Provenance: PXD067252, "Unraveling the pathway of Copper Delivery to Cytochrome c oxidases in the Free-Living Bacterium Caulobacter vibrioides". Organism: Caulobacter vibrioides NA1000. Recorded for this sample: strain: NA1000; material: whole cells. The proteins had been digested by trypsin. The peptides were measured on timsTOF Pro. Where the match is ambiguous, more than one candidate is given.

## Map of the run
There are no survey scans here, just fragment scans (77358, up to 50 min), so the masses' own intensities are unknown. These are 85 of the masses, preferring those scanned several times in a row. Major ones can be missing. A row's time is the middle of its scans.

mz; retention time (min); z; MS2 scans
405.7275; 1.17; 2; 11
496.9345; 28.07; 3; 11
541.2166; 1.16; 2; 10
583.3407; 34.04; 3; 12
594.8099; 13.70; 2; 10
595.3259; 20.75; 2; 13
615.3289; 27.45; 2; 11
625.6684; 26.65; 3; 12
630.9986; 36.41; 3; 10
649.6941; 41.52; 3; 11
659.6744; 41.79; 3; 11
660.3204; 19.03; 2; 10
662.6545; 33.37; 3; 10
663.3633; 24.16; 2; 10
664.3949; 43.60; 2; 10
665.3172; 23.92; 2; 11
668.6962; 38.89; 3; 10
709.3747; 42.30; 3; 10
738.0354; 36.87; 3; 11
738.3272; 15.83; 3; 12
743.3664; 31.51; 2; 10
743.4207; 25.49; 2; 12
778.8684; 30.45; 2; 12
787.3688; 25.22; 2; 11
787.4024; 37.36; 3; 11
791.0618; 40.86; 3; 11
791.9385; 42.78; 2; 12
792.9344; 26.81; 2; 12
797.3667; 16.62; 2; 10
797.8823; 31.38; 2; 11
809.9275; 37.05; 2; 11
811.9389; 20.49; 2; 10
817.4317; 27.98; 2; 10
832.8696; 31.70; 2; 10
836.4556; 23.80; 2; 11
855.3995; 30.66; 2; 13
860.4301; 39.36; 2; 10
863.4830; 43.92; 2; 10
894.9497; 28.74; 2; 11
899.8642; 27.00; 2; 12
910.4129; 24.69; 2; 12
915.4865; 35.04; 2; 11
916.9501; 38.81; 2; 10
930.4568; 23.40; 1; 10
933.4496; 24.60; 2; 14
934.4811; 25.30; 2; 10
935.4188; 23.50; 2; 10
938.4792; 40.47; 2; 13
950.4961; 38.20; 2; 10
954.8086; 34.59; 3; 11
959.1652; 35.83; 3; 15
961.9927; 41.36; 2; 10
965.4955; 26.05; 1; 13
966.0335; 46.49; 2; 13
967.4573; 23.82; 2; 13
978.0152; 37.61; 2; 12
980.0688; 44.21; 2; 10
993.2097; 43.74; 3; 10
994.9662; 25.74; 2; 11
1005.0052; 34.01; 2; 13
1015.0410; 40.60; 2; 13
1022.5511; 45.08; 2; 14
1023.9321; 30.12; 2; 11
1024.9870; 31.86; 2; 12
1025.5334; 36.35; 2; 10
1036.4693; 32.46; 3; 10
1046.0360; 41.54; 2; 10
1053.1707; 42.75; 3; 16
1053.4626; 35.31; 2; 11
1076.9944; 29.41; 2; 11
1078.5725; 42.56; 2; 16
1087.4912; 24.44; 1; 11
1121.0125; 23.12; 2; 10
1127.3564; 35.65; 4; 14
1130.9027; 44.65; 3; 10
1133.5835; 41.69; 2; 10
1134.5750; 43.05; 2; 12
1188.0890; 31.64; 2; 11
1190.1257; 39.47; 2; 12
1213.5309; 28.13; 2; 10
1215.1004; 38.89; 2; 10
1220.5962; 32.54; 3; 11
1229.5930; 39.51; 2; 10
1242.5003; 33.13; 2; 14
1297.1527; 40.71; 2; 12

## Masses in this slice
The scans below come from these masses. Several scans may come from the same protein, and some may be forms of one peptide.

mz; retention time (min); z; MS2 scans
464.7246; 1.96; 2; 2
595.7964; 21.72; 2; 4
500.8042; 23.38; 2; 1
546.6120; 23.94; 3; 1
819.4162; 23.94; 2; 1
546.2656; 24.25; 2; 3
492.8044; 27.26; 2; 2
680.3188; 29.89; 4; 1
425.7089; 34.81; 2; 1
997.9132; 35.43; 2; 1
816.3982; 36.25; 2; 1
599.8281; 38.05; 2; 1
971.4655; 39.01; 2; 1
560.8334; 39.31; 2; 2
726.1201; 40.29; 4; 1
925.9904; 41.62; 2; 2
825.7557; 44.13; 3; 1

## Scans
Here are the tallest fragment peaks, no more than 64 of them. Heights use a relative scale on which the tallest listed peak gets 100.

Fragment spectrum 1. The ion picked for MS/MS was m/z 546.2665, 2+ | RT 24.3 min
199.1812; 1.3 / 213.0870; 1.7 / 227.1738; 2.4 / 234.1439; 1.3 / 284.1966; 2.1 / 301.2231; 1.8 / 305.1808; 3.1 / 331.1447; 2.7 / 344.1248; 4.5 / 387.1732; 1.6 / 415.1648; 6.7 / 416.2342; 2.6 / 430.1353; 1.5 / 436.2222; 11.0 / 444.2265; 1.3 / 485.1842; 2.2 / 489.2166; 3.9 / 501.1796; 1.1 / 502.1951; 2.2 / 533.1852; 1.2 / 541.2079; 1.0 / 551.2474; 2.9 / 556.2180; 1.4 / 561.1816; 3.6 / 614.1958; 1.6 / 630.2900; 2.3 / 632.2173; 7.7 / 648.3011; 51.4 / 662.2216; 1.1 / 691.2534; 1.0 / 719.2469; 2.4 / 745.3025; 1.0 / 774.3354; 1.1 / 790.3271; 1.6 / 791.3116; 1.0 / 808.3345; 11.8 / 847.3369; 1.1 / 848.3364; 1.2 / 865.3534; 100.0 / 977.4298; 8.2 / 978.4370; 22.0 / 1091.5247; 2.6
Suggested sequence: IIGC[+57.0215]PDMASK
Estimated confidence: 0.99
Source protein: Phosphoribosylformylglycinamidine synthase subunit PurL (purL, Q9A5F0)
Peak labels:
- 865.3534: y8
- 648.3011: y6
- 978.4370: y9
- 808.3345: y7
- 436.2222: y4
- 415.1648: int. PDMA
- 344.1248: int. PDM
- 305.1808: y3
- 551.2474: y5
- 331.1447: int. IGC[+57.0215]
- 416.2342: a4
- 1091.5247: precursor
- 227.1738: b2
- 630.2900: y6-18
- 502.1951: int. PDMAS
- 284.1966: b3
- 213.0870: int. PD
- 790.3271: y7-18
- 430.1353: int. GC[+57.0215]PD
- 234.1439: y2
- 199.1812: a2
- 444.2265: b4
- 847.3369: y8-18
- 791.3116: y7-17

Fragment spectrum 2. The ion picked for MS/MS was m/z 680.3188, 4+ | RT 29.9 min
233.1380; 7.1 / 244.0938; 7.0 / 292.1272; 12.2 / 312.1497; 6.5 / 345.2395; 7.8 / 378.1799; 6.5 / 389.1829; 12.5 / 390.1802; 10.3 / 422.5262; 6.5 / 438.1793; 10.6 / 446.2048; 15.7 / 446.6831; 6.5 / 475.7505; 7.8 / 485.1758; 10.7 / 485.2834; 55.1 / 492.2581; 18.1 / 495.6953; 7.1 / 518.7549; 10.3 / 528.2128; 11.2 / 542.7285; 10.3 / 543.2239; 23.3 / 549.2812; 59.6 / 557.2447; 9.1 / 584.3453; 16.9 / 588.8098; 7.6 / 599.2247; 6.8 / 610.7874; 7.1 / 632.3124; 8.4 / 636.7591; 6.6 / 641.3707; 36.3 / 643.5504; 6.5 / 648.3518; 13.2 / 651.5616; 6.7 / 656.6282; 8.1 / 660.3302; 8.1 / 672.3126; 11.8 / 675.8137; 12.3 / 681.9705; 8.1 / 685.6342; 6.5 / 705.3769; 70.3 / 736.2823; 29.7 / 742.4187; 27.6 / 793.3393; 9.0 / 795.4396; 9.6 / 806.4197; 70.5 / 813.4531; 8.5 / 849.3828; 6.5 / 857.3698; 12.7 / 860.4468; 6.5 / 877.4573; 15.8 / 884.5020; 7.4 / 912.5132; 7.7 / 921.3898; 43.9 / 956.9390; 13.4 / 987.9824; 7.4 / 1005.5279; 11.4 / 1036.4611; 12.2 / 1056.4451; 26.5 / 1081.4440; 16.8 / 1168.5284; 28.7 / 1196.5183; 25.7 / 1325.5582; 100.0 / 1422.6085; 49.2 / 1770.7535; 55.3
Suggested sequence: MESHNHPSYIEPYQGAATGVGGIM[+15.9949]R
Estimated confidence: 0.99
Source protein: Phosphoribosylformylglycinamidine synthase subunit PurL (purL, Q9A5F0)
Peak labels:
- 1325.5582: b11
- 806.4197: y8
- 705.3769: y7
- 549.2812: y5
- 1770.7535: b15
- 485.2834: y5-64
- 1422.6085: b12
- 921.3898: b16(2+)
- 641.3707: y7-64
- 736.2823: b6
- 742.4187: y8-64
- 1196.5183: b10
- 492.2581: y4
- 877.4573: y9
- 446.2048: int. PYQG
- 648.3518: y6
- 857.3698: b14(2+)
- 389.1829: int. PYQ
- 675.8137: precursor-18(4+)
- 292.1272: int. YQ
- 485.1758: b4
- 793.3393: b13(2+)
- 813.4531: y9-64
- 599.2247: b5

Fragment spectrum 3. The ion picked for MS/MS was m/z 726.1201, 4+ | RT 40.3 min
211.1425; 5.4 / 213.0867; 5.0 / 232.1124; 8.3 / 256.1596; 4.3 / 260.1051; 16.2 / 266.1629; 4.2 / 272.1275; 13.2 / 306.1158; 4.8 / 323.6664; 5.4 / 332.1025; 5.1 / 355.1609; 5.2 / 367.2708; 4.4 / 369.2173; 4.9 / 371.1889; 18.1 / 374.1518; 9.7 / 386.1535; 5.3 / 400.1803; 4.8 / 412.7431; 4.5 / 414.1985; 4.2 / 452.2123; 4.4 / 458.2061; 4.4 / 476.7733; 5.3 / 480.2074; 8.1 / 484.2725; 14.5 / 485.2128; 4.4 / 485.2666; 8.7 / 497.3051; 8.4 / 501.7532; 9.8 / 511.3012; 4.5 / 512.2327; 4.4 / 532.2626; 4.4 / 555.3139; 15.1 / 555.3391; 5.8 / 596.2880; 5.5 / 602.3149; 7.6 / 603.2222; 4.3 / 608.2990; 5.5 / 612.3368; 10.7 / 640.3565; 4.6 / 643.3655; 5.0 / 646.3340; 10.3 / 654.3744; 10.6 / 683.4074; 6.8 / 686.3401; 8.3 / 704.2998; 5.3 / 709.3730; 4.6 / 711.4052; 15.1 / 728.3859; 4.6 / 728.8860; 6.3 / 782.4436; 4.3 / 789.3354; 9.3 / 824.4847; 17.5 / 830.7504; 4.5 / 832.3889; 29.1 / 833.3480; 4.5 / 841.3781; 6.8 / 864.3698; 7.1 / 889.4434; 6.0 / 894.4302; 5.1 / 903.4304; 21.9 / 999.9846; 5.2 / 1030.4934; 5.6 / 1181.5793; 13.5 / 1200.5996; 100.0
Suggested sequence: LVDGVVAGIAGYGNC[+57.0215]VGVPTVAGETNFHK
Estimated confidence: 0.90
Source protein: Phosphoribosylformylglycinamidine synthase subunit PurL (purL, Q9A5F0)
Peak labels:
- 1200.5996: y11
- 832.3889: y7
- 903.4304: y8
- 371.1889: int. VDGV
- 824.4847: b9
- 260.1051: int. C[+57.0215]V
- 711.4052: b8
- 484.2725: b5
- 654.3744: b7
- 646.3340: y5
- 501.7532: y9(2+)
- 232.1124: int. C[+57.0215]V-28
- 683.4074: a8
- 728.8860: y14(2+)+i
- 1030.4934: y20-18(2+)
- 596.2880: y17(3+)
- 323.6664: y5(2+)
- 332.1025: int. GNC[+57.0215]
- 728.3859: y14(2+)
- 452.2123: y8(2+)
- 266.1629: y2-18

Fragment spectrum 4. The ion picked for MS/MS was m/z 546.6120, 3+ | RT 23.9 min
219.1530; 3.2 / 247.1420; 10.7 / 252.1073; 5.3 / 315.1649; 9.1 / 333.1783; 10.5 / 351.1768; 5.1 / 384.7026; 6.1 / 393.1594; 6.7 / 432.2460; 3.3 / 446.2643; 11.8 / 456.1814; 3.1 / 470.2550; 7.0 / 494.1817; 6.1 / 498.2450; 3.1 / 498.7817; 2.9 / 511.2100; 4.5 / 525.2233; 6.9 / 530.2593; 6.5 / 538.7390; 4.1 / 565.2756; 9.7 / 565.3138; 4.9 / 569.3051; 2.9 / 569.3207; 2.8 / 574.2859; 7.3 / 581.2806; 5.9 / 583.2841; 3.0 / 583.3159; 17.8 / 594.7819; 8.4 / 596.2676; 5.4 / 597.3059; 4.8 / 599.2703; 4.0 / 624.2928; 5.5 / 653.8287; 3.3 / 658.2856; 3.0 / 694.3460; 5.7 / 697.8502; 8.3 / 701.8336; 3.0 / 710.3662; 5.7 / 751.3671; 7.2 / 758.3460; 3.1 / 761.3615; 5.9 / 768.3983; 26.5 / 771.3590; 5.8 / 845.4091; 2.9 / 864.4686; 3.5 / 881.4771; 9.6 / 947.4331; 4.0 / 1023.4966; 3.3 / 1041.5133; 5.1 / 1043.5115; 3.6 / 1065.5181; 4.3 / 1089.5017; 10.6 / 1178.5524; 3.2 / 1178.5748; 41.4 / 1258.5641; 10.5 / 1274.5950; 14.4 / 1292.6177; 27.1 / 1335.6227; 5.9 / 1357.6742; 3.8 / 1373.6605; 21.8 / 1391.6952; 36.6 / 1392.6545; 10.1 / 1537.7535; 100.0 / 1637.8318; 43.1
Suggested sequence: VFVNHC[+57.0215]IGQHLEGK
Estimated confidence: 0.99
Source protein: Acyl-[acyl-carrier-protein] dehydrogenase MbtN (CCNA_00077, A0A0H3C2N9)
Peak labels:
- 1178.5748: y10
- 1391.6952: y12
- 1292.6177: y11
- 768.3983: y7
- 1373.6605: y12-18
- 583.3159: y5
- 1274.5950: y11-18
- 446.2643: y4
- 247.1420: b2
- 333.1783: y3
- 881.4771: y8
- 315.1649: y3-18
- 751.3671: y7-17
- 525.2233: int. NHC[+57.0215]I
- 384.7026: y7(2+)
- 581.2806: y10-17(2+)
- 761.3615: y13-17(2+)
- 694.3460: y6-17
- 252.1073: int. NH
- 1041.5133: y9
- 351.1768: int. VNH
- 565.3138: y5-18
- 597.3059: b5
- 511.2100: int. VNHC[+57.0215]
- 864.4686: y8-17
- 432.2460: y8-18(2+)
- 1023.4966: y9-18
- 219.1530: a2
- 498.2450: int. FVNH
- 569.3207: a5

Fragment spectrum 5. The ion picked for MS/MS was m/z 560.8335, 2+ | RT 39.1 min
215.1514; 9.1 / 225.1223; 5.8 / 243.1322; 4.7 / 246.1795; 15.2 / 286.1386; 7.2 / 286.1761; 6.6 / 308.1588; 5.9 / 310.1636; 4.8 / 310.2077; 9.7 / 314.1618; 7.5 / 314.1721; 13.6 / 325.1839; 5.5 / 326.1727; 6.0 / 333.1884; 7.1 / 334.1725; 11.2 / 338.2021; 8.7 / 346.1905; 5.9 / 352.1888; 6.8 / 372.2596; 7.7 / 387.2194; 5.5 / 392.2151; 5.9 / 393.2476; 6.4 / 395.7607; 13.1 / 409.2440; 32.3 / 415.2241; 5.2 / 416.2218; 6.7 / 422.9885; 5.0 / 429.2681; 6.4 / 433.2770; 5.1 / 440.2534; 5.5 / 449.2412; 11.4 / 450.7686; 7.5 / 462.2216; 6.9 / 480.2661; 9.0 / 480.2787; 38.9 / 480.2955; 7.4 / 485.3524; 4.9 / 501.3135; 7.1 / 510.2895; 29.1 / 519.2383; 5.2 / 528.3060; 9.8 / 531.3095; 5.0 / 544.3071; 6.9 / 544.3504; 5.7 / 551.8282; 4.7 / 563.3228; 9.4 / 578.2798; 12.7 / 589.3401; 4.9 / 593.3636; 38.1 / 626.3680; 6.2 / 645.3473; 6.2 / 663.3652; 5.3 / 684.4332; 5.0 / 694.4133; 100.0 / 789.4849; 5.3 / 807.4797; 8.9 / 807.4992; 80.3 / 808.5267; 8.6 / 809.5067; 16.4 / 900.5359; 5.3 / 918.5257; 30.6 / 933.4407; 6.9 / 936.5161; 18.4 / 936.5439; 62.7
Suggested sequence: ALELTIAYVK
Estimated confidence: 0.99
Source protein: Acyl-[acyl-carrier-protein] dehydrogenase MbtN (CCNA_00077, A0A0H3C2N9)
Peak labels:
- 694.4133: y6
- 807.4992: y7
- 936.5439: y8
- 480.2787: y4
- 593.3636: y5
- 409.2440: y3
- 918.5257: y8-18
- 510.2895: b5-18
- 246.1795: y2
- 314.1721: b3
- 449.2412: int. TIAY
- 528.3060: b5
- 286.1761: a3
- 392.2151: y3-17
- 225.1223: int. LE-18
- 789.4849: y7-18
- 243.1322: int. LE
- 551.8282: precursor-18(2+)

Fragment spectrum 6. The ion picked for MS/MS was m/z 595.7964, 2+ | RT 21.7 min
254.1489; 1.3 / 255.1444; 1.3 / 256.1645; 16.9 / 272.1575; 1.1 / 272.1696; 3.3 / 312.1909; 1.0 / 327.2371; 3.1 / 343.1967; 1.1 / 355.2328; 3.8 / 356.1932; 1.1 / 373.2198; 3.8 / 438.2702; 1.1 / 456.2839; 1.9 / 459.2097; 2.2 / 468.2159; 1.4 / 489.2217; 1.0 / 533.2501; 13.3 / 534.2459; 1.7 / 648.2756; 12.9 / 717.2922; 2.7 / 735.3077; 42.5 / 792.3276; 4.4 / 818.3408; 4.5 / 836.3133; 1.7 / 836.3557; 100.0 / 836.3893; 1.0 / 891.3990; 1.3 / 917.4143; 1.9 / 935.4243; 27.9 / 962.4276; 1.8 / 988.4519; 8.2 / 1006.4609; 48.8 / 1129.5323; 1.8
Suggested sequence: AIAVTSDC[+57.0215]TPR
Estimated confidence: 0.99
Source protein: Phosphoribosylformylglycinamidine synthase subunit PurL (purL, Q9A5F0)
Peak labels:
- 836.3557: y7
- 1006.4609: y9
- 735.3077: y6
- 935.4243: y8
- 256.1645: b3
- 533.2501: y4
- 648.2756: y5
- 988.4519: y9-18
- 818.3408: y7-18
- 373.2198: y3
- 355.2328: b4
- 272.1696: y2
- 327.2371: a4
- 717.2922: y6-18
- 459.2097: y8-18(2+)
- 917.4143: y8-18
- 456.2839: b5
- 468.2159: y8(2+)
- 255.1444: y2-17
- 438.2702: b5-18
- 356.1932: y3-17

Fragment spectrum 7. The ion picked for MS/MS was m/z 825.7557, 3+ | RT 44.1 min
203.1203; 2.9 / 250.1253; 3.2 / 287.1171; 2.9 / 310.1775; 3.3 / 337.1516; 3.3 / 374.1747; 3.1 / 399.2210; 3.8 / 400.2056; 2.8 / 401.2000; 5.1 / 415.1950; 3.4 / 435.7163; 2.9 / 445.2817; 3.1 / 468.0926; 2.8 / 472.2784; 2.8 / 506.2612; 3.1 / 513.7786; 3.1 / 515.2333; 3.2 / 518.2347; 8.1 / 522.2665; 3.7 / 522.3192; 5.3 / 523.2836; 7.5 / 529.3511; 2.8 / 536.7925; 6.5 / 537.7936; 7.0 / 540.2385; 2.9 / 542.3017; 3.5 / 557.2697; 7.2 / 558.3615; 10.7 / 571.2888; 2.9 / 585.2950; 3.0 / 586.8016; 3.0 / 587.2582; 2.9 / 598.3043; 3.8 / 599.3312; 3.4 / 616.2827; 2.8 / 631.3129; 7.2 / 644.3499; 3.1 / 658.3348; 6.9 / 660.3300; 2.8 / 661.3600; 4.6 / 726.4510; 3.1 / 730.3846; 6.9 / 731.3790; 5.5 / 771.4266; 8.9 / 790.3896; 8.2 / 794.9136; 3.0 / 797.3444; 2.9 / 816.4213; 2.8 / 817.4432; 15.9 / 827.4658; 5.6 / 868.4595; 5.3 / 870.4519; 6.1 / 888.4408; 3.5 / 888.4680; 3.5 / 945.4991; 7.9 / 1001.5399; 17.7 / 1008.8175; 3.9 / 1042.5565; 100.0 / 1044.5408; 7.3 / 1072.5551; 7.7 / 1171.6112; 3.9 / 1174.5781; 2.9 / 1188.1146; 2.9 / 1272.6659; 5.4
Suggested sequence: MVTGELVSAIAMTEPGAGSDLQGIK
Estimated confidence: 0.99
Source protein: Acyl-[acyl-carrier-protein] dehydrogenase MbtN (CCNA_00077, A0A0H3C2N9)
Peak labels:
- 1042.5565: y11
- 1001.5399: b10
- 817.4432: y8
- 558.3615: y5
- 518.2347: b5
- 945.4991: y10
- 1072.5551: b11
- 631.3129: b6
- 730.3846: b7
- 870.4519: b9-18
- 1272.6659: y13
- 1171.6112: y12
- 888.4408: b9
- 888.4680: y9
- 445.2817: y4
- 203.1203: a2

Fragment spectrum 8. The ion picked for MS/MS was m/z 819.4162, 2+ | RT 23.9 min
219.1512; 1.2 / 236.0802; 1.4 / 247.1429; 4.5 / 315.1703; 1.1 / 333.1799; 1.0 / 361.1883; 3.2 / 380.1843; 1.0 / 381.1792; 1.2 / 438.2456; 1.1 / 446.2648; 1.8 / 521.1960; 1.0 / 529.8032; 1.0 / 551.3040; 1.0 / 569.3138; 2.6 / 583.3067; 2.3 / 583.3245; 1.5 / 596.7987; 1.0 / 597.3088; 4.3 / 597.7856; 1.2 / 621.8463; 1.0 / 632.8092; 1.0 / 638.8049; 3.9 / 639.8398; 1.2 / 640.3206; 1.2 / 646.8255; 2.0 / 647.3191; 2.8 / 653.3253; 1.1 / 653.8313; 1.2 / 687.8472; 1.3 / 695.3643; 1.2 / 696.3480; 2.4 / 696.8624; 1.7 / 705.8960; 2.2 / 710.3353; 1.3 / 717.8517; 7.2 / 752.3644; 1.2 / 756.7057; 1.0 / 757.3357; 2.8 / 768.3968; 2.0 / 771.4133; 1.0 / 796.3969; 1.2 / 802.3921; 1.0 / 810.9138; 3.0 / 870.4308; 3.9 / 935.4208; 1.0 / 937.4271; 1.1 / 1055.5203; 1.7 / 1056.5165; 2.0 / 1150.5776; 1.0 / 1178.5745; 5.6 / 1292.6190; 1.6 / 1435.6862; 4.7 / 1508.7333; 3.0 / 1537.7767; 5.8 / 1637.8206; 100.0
The same neutral mass as scan 4, in a different charge state and at about the same time. Shared peaks include that scan's b2, b5, y3, y4, y5, y7, y10 and y11.
Suggested sequence: VFVNHC[+57.0215]IGQHLEGK
Estimated confidence: 0.99
Source protein: Acyl-[acyl-carrier-protein] dehydrogenase MbtN (CCNA_00077, A0A0H3C2N9)
Peak labels:
- 1637.8206: precursor
- 717.8517: b12(2+)
- 1178.5745: y10
- 247.1429: b2
- 597.3088: b5
- 870.4308: b7
- 361.1883: int. FVN
- 810.9138: precursor-17(2+)
- 757.3357: b6
- 696.3480: y12(2+)
- 768.3968: y7
- 1056.5165: b9+i
- 446.2648: y4
- 1055.5203: b9
- 1292.6190: y11
- 583.3245: y5
- 219.1512: a2
- 653.8313: b11(2+)+i
- 315.1703: y3-18
- 653.3253: b11(2+)
- 333.1799: y3
- 596.7987: b10(2+)

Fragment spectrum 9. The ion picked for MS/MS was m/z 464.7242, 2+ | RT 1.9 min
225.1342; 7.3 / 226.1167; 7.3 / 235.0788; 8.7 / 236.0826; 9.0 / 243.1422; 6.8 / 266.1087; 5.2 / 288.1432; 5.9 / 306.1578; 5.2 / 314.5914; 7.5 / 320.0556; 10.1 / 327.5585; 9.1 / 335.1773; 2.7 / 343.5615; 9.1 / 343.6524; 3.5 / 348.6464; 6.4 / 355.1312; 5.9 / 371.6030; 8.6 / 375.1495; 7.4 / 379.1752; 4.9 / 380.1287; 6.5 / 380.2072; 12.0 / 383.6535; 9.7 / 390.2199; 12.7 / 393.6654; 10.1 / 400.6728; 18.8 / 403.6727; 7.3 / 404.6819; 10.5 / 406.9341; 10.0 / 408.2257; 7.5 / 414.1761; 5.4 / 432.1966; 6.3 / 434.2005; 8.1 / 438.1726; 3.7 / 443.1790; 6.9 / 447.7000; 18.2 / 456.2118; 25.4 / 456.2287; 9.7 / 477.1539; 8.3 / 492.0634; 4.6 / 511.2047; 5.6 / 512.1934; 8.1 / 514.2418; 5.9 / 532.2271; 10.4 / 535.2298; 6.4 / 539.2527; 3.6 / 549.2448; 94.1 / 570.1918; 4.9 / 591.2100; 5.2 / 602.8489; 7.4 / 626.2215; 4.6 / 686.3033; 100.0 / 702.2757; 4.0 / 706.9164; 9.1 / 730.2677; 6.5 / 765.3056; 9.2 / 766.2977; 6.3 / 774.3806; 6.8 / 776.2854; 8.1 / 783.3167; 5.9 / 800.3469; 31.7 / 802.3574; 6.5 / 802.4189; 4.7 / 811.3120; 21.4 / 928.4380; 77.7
Suggested sequence: KNHC[+57.0215]VDR
Estimated confidence: 0.85
Other candidates: other, probability 0.15
Source protein: Acyl-[acyl-carrier-protein] dehydrogenase MbtN (CCNA_00077, A0A0H3C2N9)
Peak labels:
- 686.3033: y5
- 549.2448: y4
- 928.4380: precursor
- 800.3469: y6
- 456.2118: precursor-17(2+)
- 400.6728: y6(2+)
- 380.2072: b3
- 532.2271: y4-17
- 512.1934: int. HC[+57.0215]VD
- 225.1342: b2-18
- 226.1167: b2-17
- 243.1422: b2
- 783.3167: y6-17
- 511.2047: int. NHC[+57.0215]V
- 343.6524: y5(2+)

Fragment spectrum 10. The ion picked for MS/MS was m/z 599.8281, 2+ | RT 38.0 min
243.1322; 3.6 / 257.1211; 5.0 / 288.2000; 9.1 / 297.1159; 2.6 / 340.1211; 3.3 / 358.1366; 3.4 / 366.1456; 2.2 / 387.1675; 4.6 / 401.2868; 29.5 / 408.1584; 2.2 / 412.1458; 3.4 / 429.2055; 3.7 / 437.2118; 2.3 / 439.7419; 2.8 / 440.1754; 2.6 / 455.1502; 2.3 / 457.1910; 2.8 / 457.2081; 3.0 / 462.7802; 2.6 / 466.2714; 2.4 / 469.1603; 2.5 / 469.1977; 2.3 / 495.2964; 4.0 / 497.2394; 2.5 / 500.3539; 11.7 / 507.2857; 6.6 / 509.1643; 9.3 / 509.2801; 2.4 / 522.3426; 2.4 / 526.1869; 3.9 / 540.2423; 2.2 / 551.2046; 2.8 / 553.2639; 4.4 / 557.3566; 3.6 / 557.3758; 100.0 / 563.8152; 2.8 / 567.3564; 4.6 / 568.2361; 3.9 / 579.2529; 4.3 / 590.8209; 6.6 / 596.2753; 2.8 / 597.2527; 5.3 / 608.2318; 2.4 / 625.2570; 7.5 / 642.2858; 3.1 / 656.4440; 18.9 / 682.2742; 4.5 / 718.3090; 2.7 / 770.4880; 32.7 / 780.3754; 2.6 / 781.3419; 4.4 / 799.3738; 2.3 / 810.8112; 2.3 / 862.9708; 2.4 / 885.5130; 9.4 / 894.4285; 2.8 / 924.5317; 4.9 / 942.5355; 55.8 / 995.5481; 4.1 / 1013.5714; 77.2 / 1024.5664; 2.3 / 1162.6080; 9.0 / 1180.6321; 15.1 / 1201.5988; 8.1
Suggested sequence: no reliable match

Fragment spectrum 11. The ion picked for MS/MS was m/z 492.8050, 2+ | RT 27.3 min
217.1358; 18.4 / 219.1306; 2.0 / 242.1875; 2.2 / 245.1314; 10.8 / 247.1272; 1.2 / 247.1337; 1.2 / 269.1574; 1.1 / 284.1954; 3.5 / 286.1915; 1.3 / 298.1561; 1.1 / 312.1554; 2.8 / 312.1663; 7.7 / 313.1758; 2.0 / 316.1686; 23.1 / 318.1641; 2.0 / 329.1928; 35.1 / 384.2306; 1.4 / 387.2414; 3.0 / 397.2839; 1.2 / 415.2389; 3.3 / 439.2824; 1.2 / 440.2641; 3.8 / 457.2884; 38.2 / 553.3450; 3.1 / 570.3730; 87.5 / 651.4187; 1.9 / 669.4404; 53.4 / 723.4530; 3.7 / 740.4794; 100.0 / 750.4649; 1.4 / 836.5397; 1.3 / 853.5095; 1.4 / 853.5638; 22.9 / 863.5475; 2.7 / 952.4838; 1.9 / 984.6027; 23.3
Suggested sequence: MLAVLKPGR
Estimated confidence: 0.99
Source protein: Phosphoribosylformylglycinamidine synthase subunit PurL (purL, Q9A5F0)
Peak labels:
- 740.4794: y7
- 570.3730: y5
- 669.4404: y6
- 457.2884: y4
- 329.1928: y3
- 984.6027: precursor
- 316.1686: b3
- 853.5638: y8
- 217.1358: a2
- 245.1314: b2
- 312.1663: y3-17
- 440.2641: y4-17
- 723.4530: y7-17
- 284.1954: int. LAV
- 415.2389: b4
- 553.3450: y5-17
- 387.2414: a4
- 242.1875: int. LK
- 836.5397: y8-17
- 397.2839: int. LAVL
- 298.1561: b3-18

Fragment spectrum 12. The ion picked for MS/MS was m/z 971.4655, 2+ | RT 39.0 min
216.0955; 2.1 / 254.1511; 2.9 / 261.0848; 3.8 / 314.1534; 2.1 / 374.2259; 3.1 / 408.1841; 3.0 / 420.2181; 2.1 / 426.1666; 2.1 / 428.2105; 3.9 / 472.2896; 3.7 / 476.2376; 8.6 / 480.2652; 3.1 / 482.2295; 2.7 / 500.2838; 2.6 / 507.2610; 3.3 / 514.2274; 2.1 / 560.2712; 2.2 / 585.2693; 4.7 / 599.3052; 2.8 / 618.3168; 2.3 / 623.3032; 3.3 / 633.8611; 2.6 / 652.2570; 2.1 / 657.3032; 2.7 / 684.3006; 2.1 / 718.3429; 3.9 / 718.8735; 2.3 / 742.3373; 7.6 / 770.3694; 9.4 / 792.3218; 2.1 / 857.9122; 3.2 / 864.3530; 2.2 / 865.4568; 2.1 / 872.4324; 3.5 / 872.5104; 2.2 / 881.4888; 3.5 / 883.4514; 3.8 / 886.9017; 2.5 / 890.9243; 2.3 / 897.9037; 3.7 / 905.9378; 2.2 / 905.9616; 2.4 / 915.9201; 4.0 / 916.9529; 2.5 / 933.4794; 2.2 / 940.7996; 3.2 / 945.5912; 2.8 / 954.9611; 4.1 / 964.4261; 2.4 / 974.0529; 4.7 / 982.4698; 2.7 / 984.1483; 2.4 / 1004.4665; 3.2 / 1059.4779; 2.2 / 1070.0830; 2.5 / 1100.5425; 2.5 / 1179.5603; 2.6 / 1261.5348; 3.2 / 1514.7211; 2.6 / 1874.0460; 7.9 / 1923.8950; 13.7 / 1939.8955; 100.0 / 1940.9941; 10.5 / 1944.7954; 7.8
Suggested sequence: unidentified

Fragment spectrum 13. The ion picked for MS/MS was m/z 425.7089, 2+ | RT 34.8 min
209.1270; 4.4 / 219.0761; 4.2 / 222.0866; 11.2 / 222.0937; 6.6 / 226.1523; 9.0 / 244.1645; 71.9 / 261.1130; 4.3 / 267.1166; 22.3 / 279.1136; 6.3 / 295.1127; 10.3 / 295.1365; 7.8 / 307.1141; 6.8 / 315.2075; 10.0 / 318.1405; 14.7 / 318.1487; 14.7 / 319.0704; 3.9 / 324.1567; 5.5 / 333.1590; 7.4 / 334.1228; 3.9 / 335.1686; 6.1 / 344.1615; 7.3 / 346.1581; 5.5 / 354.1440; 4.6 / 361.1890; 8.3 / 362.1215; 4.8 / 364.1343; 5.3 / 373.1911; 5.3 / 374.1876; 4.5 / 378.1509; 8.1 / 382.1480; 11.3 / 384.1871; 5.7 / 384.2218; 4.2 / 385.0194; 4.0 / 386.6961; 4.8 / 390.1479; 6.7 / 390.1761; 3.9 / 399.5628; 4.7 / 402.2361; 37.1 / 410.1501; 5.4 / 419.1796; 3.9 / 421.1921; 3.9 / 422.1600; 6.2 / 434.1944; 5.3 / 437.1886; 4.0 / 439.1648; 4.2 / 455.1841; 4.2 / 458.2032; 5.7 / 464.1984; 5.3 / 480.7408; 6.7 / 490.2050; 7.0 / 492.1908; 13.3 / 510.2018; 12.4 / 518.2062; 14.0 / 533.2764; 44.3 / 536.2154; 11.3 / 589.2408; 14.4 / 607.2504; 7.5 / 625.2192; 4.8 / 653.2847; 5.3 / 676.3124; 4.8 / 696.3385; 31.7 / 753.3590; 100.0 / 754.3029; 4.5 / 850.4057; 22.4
Suggested sequence: PGYMSAPK
Estimated confidence: 0.99
Source protein: Phosphoribosylformylglycinamidine synthase subunit PurL (purL, Q9A5F0)
Peak labels:
- 753.3590: y7
- 244.1645: y2
- 533.2764: y5
- 402.2361: y4
- 696.3385: y6
- 267.1166: int. YM-28
- 318.1487: b3
- 589.2408: b6-18
- 518.2062: b5-18
- 536.2154: b5
- 295.1127: int. YM
- 315.2075: y3
- 607.2504: b6
- 439.1648: int. GYMS
- 384.2218: y4-18

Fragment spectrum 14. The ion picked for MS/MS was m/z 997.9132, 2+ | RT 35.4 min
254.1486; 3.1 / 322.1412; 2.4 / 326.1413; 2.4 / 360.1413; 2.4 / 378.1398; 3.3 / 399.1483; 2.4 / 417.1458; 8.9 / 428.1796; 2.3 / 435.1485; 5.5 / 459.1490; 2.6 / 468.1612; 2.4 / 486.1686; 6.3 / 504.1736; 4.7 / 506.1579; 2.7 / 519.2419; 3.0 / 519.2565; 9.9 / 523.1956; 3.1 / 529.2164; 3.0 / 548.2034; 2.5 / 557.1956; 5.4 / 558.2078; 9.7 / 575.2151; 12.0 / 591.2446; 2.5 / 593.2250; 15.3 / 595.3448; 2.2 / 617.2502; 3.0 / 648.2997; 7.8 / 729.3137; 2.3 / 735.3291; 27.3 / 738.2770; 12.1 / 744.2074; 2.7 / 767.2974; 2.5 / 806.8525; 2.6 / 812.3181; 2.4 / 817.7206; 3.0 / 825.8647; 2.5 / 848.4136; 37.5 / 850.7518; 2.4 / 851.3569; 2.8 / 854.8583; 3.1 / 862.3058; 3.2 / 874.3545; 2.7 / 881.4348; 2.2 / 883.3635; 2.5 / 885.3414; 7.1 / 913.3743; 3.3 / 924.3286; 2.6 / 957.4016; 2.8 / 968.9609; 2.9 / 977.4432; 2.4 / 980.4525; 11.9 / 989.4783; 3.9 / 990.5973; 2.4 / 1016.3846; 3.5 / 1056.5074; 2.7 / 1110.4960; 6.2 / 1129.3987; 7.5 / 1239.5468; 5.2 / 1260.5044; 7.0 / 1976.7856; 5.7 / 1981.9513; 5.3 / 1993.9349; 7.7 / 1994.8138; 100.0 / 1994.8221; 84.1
Suggested sequence: ETGM[+15.9949]SAYEMMLSESQER
Estimated confidence: 0.99
Source protein: Phosphoribosylformylglycinamidine synthase subunit PurL (purL, Q9A5F0)
Peak labels:
- 1994.8221: precursor
- 848.4136: y7
- 735.3291: y6
- 593.2250: b6
- 738.2770: b7-18
- 575.2151: b6-18
- 519.2565: y4
- 417.1458: b4-18
- 648.2997: y5
- 1129.3987: b10-18
- 885.3414: b8
- 1260.5044: b11
- 1110.4960: y9
- 435.1485: b4
- 1239.5468: y10
- 504.1736: b5-18
- 1016.3846: b9
- 874.3545: y15-17(2+)
- 322.1412: int. SAY

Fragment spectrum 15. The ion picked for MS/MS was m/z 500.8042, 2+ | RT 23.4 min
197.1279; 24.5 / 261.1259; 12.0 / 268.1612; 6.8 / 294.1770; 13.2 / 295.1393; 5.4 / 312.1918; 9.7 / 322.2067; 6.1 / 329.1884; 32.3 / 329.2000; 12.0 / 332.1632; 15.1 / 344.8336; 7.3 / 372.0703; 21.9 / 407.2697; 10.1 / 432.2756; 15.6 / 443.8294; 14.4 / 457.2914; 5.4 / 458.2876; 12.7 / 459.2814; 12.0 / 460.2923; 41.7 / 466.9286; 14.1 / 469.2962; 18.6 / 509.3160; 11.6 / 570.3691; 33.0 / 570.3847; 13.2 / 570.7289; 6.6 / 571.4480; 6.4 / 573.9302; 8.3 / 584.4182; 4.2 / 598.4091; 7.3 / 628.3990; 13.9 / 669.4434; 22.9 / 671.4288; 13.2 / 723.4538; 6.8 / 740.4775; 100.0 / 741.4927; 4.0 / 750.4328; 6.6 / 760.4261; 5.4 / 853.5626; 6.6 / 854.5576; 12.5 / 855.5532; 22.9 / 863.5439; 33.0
Compared with scan 11, the neutral mass is about 16.00 Da heavier. Recurring here: that scan's y3, y4, y5, y6, y7 and y8. Moved by the same mass: scan 11's b2 to 261.1259, b3 to 332.1632.
Suggested sequence: M[+15.9949]LAVLKPGR
Estimated confidence: 0.99
Source protein: Phosphoribosylformylglycinamidine synthase subunit PurL (purL, Q9A5F0)
Peak labels:
- 740.4775: y7
- 570.3691: y5
- 329.1884: y3
- 197.1279: b2-64
- 669.4434: y6
- 332.1632: b3
- 261.1259: b2
- 723.4538: y7-17
- 853.5626: y8
- 457.2914: y4

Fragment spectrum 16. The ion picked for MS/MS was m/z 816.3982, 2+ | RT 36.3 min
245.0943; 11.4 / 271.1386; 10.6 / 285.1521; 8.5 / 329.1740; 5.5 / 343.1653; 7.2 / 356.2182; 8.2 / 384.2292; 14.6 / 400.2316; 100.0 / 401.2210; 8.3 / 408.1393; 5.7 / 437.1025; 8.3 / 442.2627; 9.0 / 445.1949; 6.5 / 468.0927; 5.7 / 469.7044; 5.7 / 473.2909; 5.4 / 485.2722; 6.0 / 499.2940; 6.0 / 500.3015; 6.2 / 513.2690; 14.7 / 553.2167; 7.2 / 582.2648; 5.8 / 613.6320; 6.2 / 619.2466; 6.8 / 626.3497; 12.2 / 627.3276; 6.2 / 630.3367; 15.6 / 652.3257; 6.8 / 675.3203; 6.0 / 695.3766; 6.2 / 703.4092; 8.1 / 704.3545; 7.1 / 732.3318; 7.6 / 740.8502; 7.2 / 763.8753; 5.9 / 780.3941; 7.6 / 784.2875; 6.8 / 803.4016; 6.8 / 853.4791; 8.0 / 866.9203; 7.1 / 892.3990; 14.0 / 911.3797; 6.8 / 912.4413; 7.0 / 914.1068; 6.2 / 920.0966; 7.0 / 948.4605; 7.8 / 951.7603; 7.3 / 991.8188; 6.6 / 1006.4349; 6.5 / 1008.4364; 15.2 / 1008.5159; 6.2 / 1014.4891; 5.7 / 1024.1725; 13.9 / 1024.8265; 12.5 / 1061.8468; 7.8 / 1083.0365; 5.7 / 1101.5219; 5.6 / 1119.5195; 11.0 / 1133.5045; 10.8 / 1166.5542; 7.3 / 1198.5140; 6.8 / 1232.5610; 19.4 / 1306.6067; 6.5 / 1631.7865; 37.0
Suggested sequence: GGVGIELNM[+15.9949]DMVPQR
Estimated confidence: 0.98
Source protein: Phosphoribosylformylglycinamidine synthase subunit PurL (purL, Q9A5F0)
Peak labels:
- 400.2316: y3
- 1631.7865: precursor
- 1232.5610: b12
- 630.3367: y5
- 513.2690: b6
- 384.2292: b5
- 892.3990: y7
- 626.3497: b7
- 1119.5195: y9
- 1133.5045: b11
- 271.1386: b4
- 356.2182: int. IEL
- 1006.4349: y8
- 485.2722: a6
- 499.2940: y4
- 1101.5219: y9-18

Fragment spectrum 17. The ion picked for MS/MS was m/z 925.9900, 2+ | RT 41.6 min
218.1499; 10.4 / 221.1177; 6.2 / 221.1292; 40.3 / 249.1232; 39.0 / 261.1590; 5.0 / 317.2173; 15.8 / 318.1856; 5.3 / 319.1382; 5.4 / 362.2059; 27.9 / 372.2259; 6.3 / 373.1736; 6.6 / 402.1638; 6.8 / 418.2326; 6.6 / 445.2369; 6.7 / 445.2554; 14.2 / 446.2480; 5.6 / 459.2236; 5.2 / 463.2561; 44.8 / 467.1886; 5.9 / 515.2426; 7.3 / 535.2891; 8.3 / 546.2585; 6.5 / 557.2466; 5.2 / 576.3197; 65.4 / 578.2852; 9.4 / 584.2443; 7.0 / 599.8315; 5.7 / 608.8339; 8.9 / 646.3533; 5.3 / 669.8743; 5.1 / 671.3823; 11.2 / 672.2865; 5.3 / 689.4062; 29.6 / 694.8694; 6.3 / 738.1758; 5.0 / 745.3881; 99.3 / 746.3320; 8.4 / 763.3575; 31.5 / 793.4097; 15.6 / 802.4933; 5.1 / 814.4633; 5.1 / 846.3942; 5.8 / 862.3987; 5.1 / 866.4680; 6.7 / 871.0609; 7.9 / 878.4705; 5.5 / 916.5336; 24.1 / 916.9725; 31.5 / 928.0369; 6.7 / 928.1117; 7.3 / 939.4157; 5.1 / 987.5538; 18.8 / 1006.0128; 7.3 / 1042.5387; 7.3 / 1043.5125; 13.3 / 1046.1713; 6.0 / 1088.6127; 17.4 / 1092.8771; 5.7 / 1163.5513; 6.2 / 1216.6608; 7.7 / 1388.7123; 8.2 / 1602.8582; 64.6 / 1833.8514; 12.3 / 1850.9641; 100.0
Suggested sequence: TFITN[+0.9840]GQTANLIC[+57.0215]VVAK
Estimated confidence: 0.98
Source protein: Acyl-[acyl-carrier-protein] dehydrogenase MbtN (CCNA_00077, A0A0H3C2N9)
Peak labels:
- 1850.9641: precursor
- 745.3881: y14(2+)
- 576.3197: y5
- 1602.8582: y15
- 463.2561: b4
- 221.1292: a2
- 249.1232: b2
- 763.3575: b7
- 916.9725: precursor-18(2+)
- 689.4062: y6
- 362.2059: b3
- 916.5336: y8
- 987.5538: y9
- 1088.6127: y10
- 317.2173: y3
- 793.4097: y15-17(2+)
- 218.1499: y2
- 578.2852: b5
- 608.8339: y11(2+)
- 746.3320: b7-17
- 1388.7123: y13
- 1216.6608: y11
- 402.1638: int. TN[+0.9840]GQ
- 866.4680: y16-18(2+)
- 445.2369: b4-18
- 694.8694: y13(2+)
- 846.3942: b8-18
- 599.8315: y11-18(2+)
- 802.4933: y7
- 261.1590: int. FI

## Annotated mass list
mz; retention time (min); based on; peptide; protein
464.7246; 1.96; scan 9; KNHC[+57.0215]VDR; Acyl-[acyl-carrier-protein] dehydrogenase MbtN (A0A0H3C2N9)
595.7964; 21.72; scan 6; AIAVTSDC[+57.0215]TPR; purL
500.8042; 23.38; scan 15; M[+15.9949]LAVLKPGR; purL
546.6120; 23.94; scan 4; VFVNHC[+57.0215]IGQHLEGK; Acyl-[acyl-carrier-protein] dehydrogenase MbtN (A0A0H3C2N9)
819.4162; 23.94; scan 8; VFVNHC[+57.0215]IGQHLEGK; Acyl-[acyl-carrier-protein] dehydrogenase MbtN (A0A0H3C2N9)
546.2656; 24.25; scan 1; IIGC[+57.0215]PDMASK; purL
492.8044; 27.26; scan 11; MLAVLKPGR; purL
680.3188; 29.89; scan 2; MESHNHPSYIEPYQGAATGVGGIM[+15.9949]R; purL
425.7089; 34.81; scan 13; PGYMSAPK; purL
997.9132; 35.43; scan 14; ETGM[+15.9949]SAYEMMLSESQER; purL
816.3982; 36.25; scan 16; GGVGIELNM[+15.9949]DMVPQR; purL
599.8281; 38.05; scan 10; unassigned; -
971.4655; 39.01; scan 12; unassigned; -
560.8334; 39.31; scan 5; ALELTIAYVK; Acyl-[acyl-carrier-protein] dehydrogenase MbtN (A0A0H3C2N9)
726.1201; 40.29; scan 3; LVDGVVAGIAGYGNC[+57.0215]VGVPTVAGETNFHK; purL
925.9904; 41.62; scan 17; TFITN[+0.9840]GQTANLIC[+57.0215]VVAK; Acyl-[acyl-carrier-protein] dehydrogenase MbtN (A0A0H3C2N9)
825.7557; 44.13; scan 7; MVTGELVSAIAMTEPGAGSDLQGIK; Acyl-[acyl-carrier-protein] dehydrogenase MbtN (A0A0H3C2N9)

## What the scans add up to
- Scans 1, 2, 3, 6, 11, 13, 14, 15 and 16: 8 peptides of Phosphoribosylformylglycinamidine synthase subunit PurL (purL, Q9A5F0). These scans cover residues 95-119, 148-176, 288-328, 410-419, 455-465 and 731-738 of its 739 residues.
- Scans 4, 5, 7, 8, 9 and 17: 5 peptides of Acyl-[acyl-carrier-protein] dehydrogenase MbtN (CCNA_00077, A0A0H3C2N9). These scans cover residues 42-48, 122-146, 163-179, 271-280 and 311-324 of its 391 residues.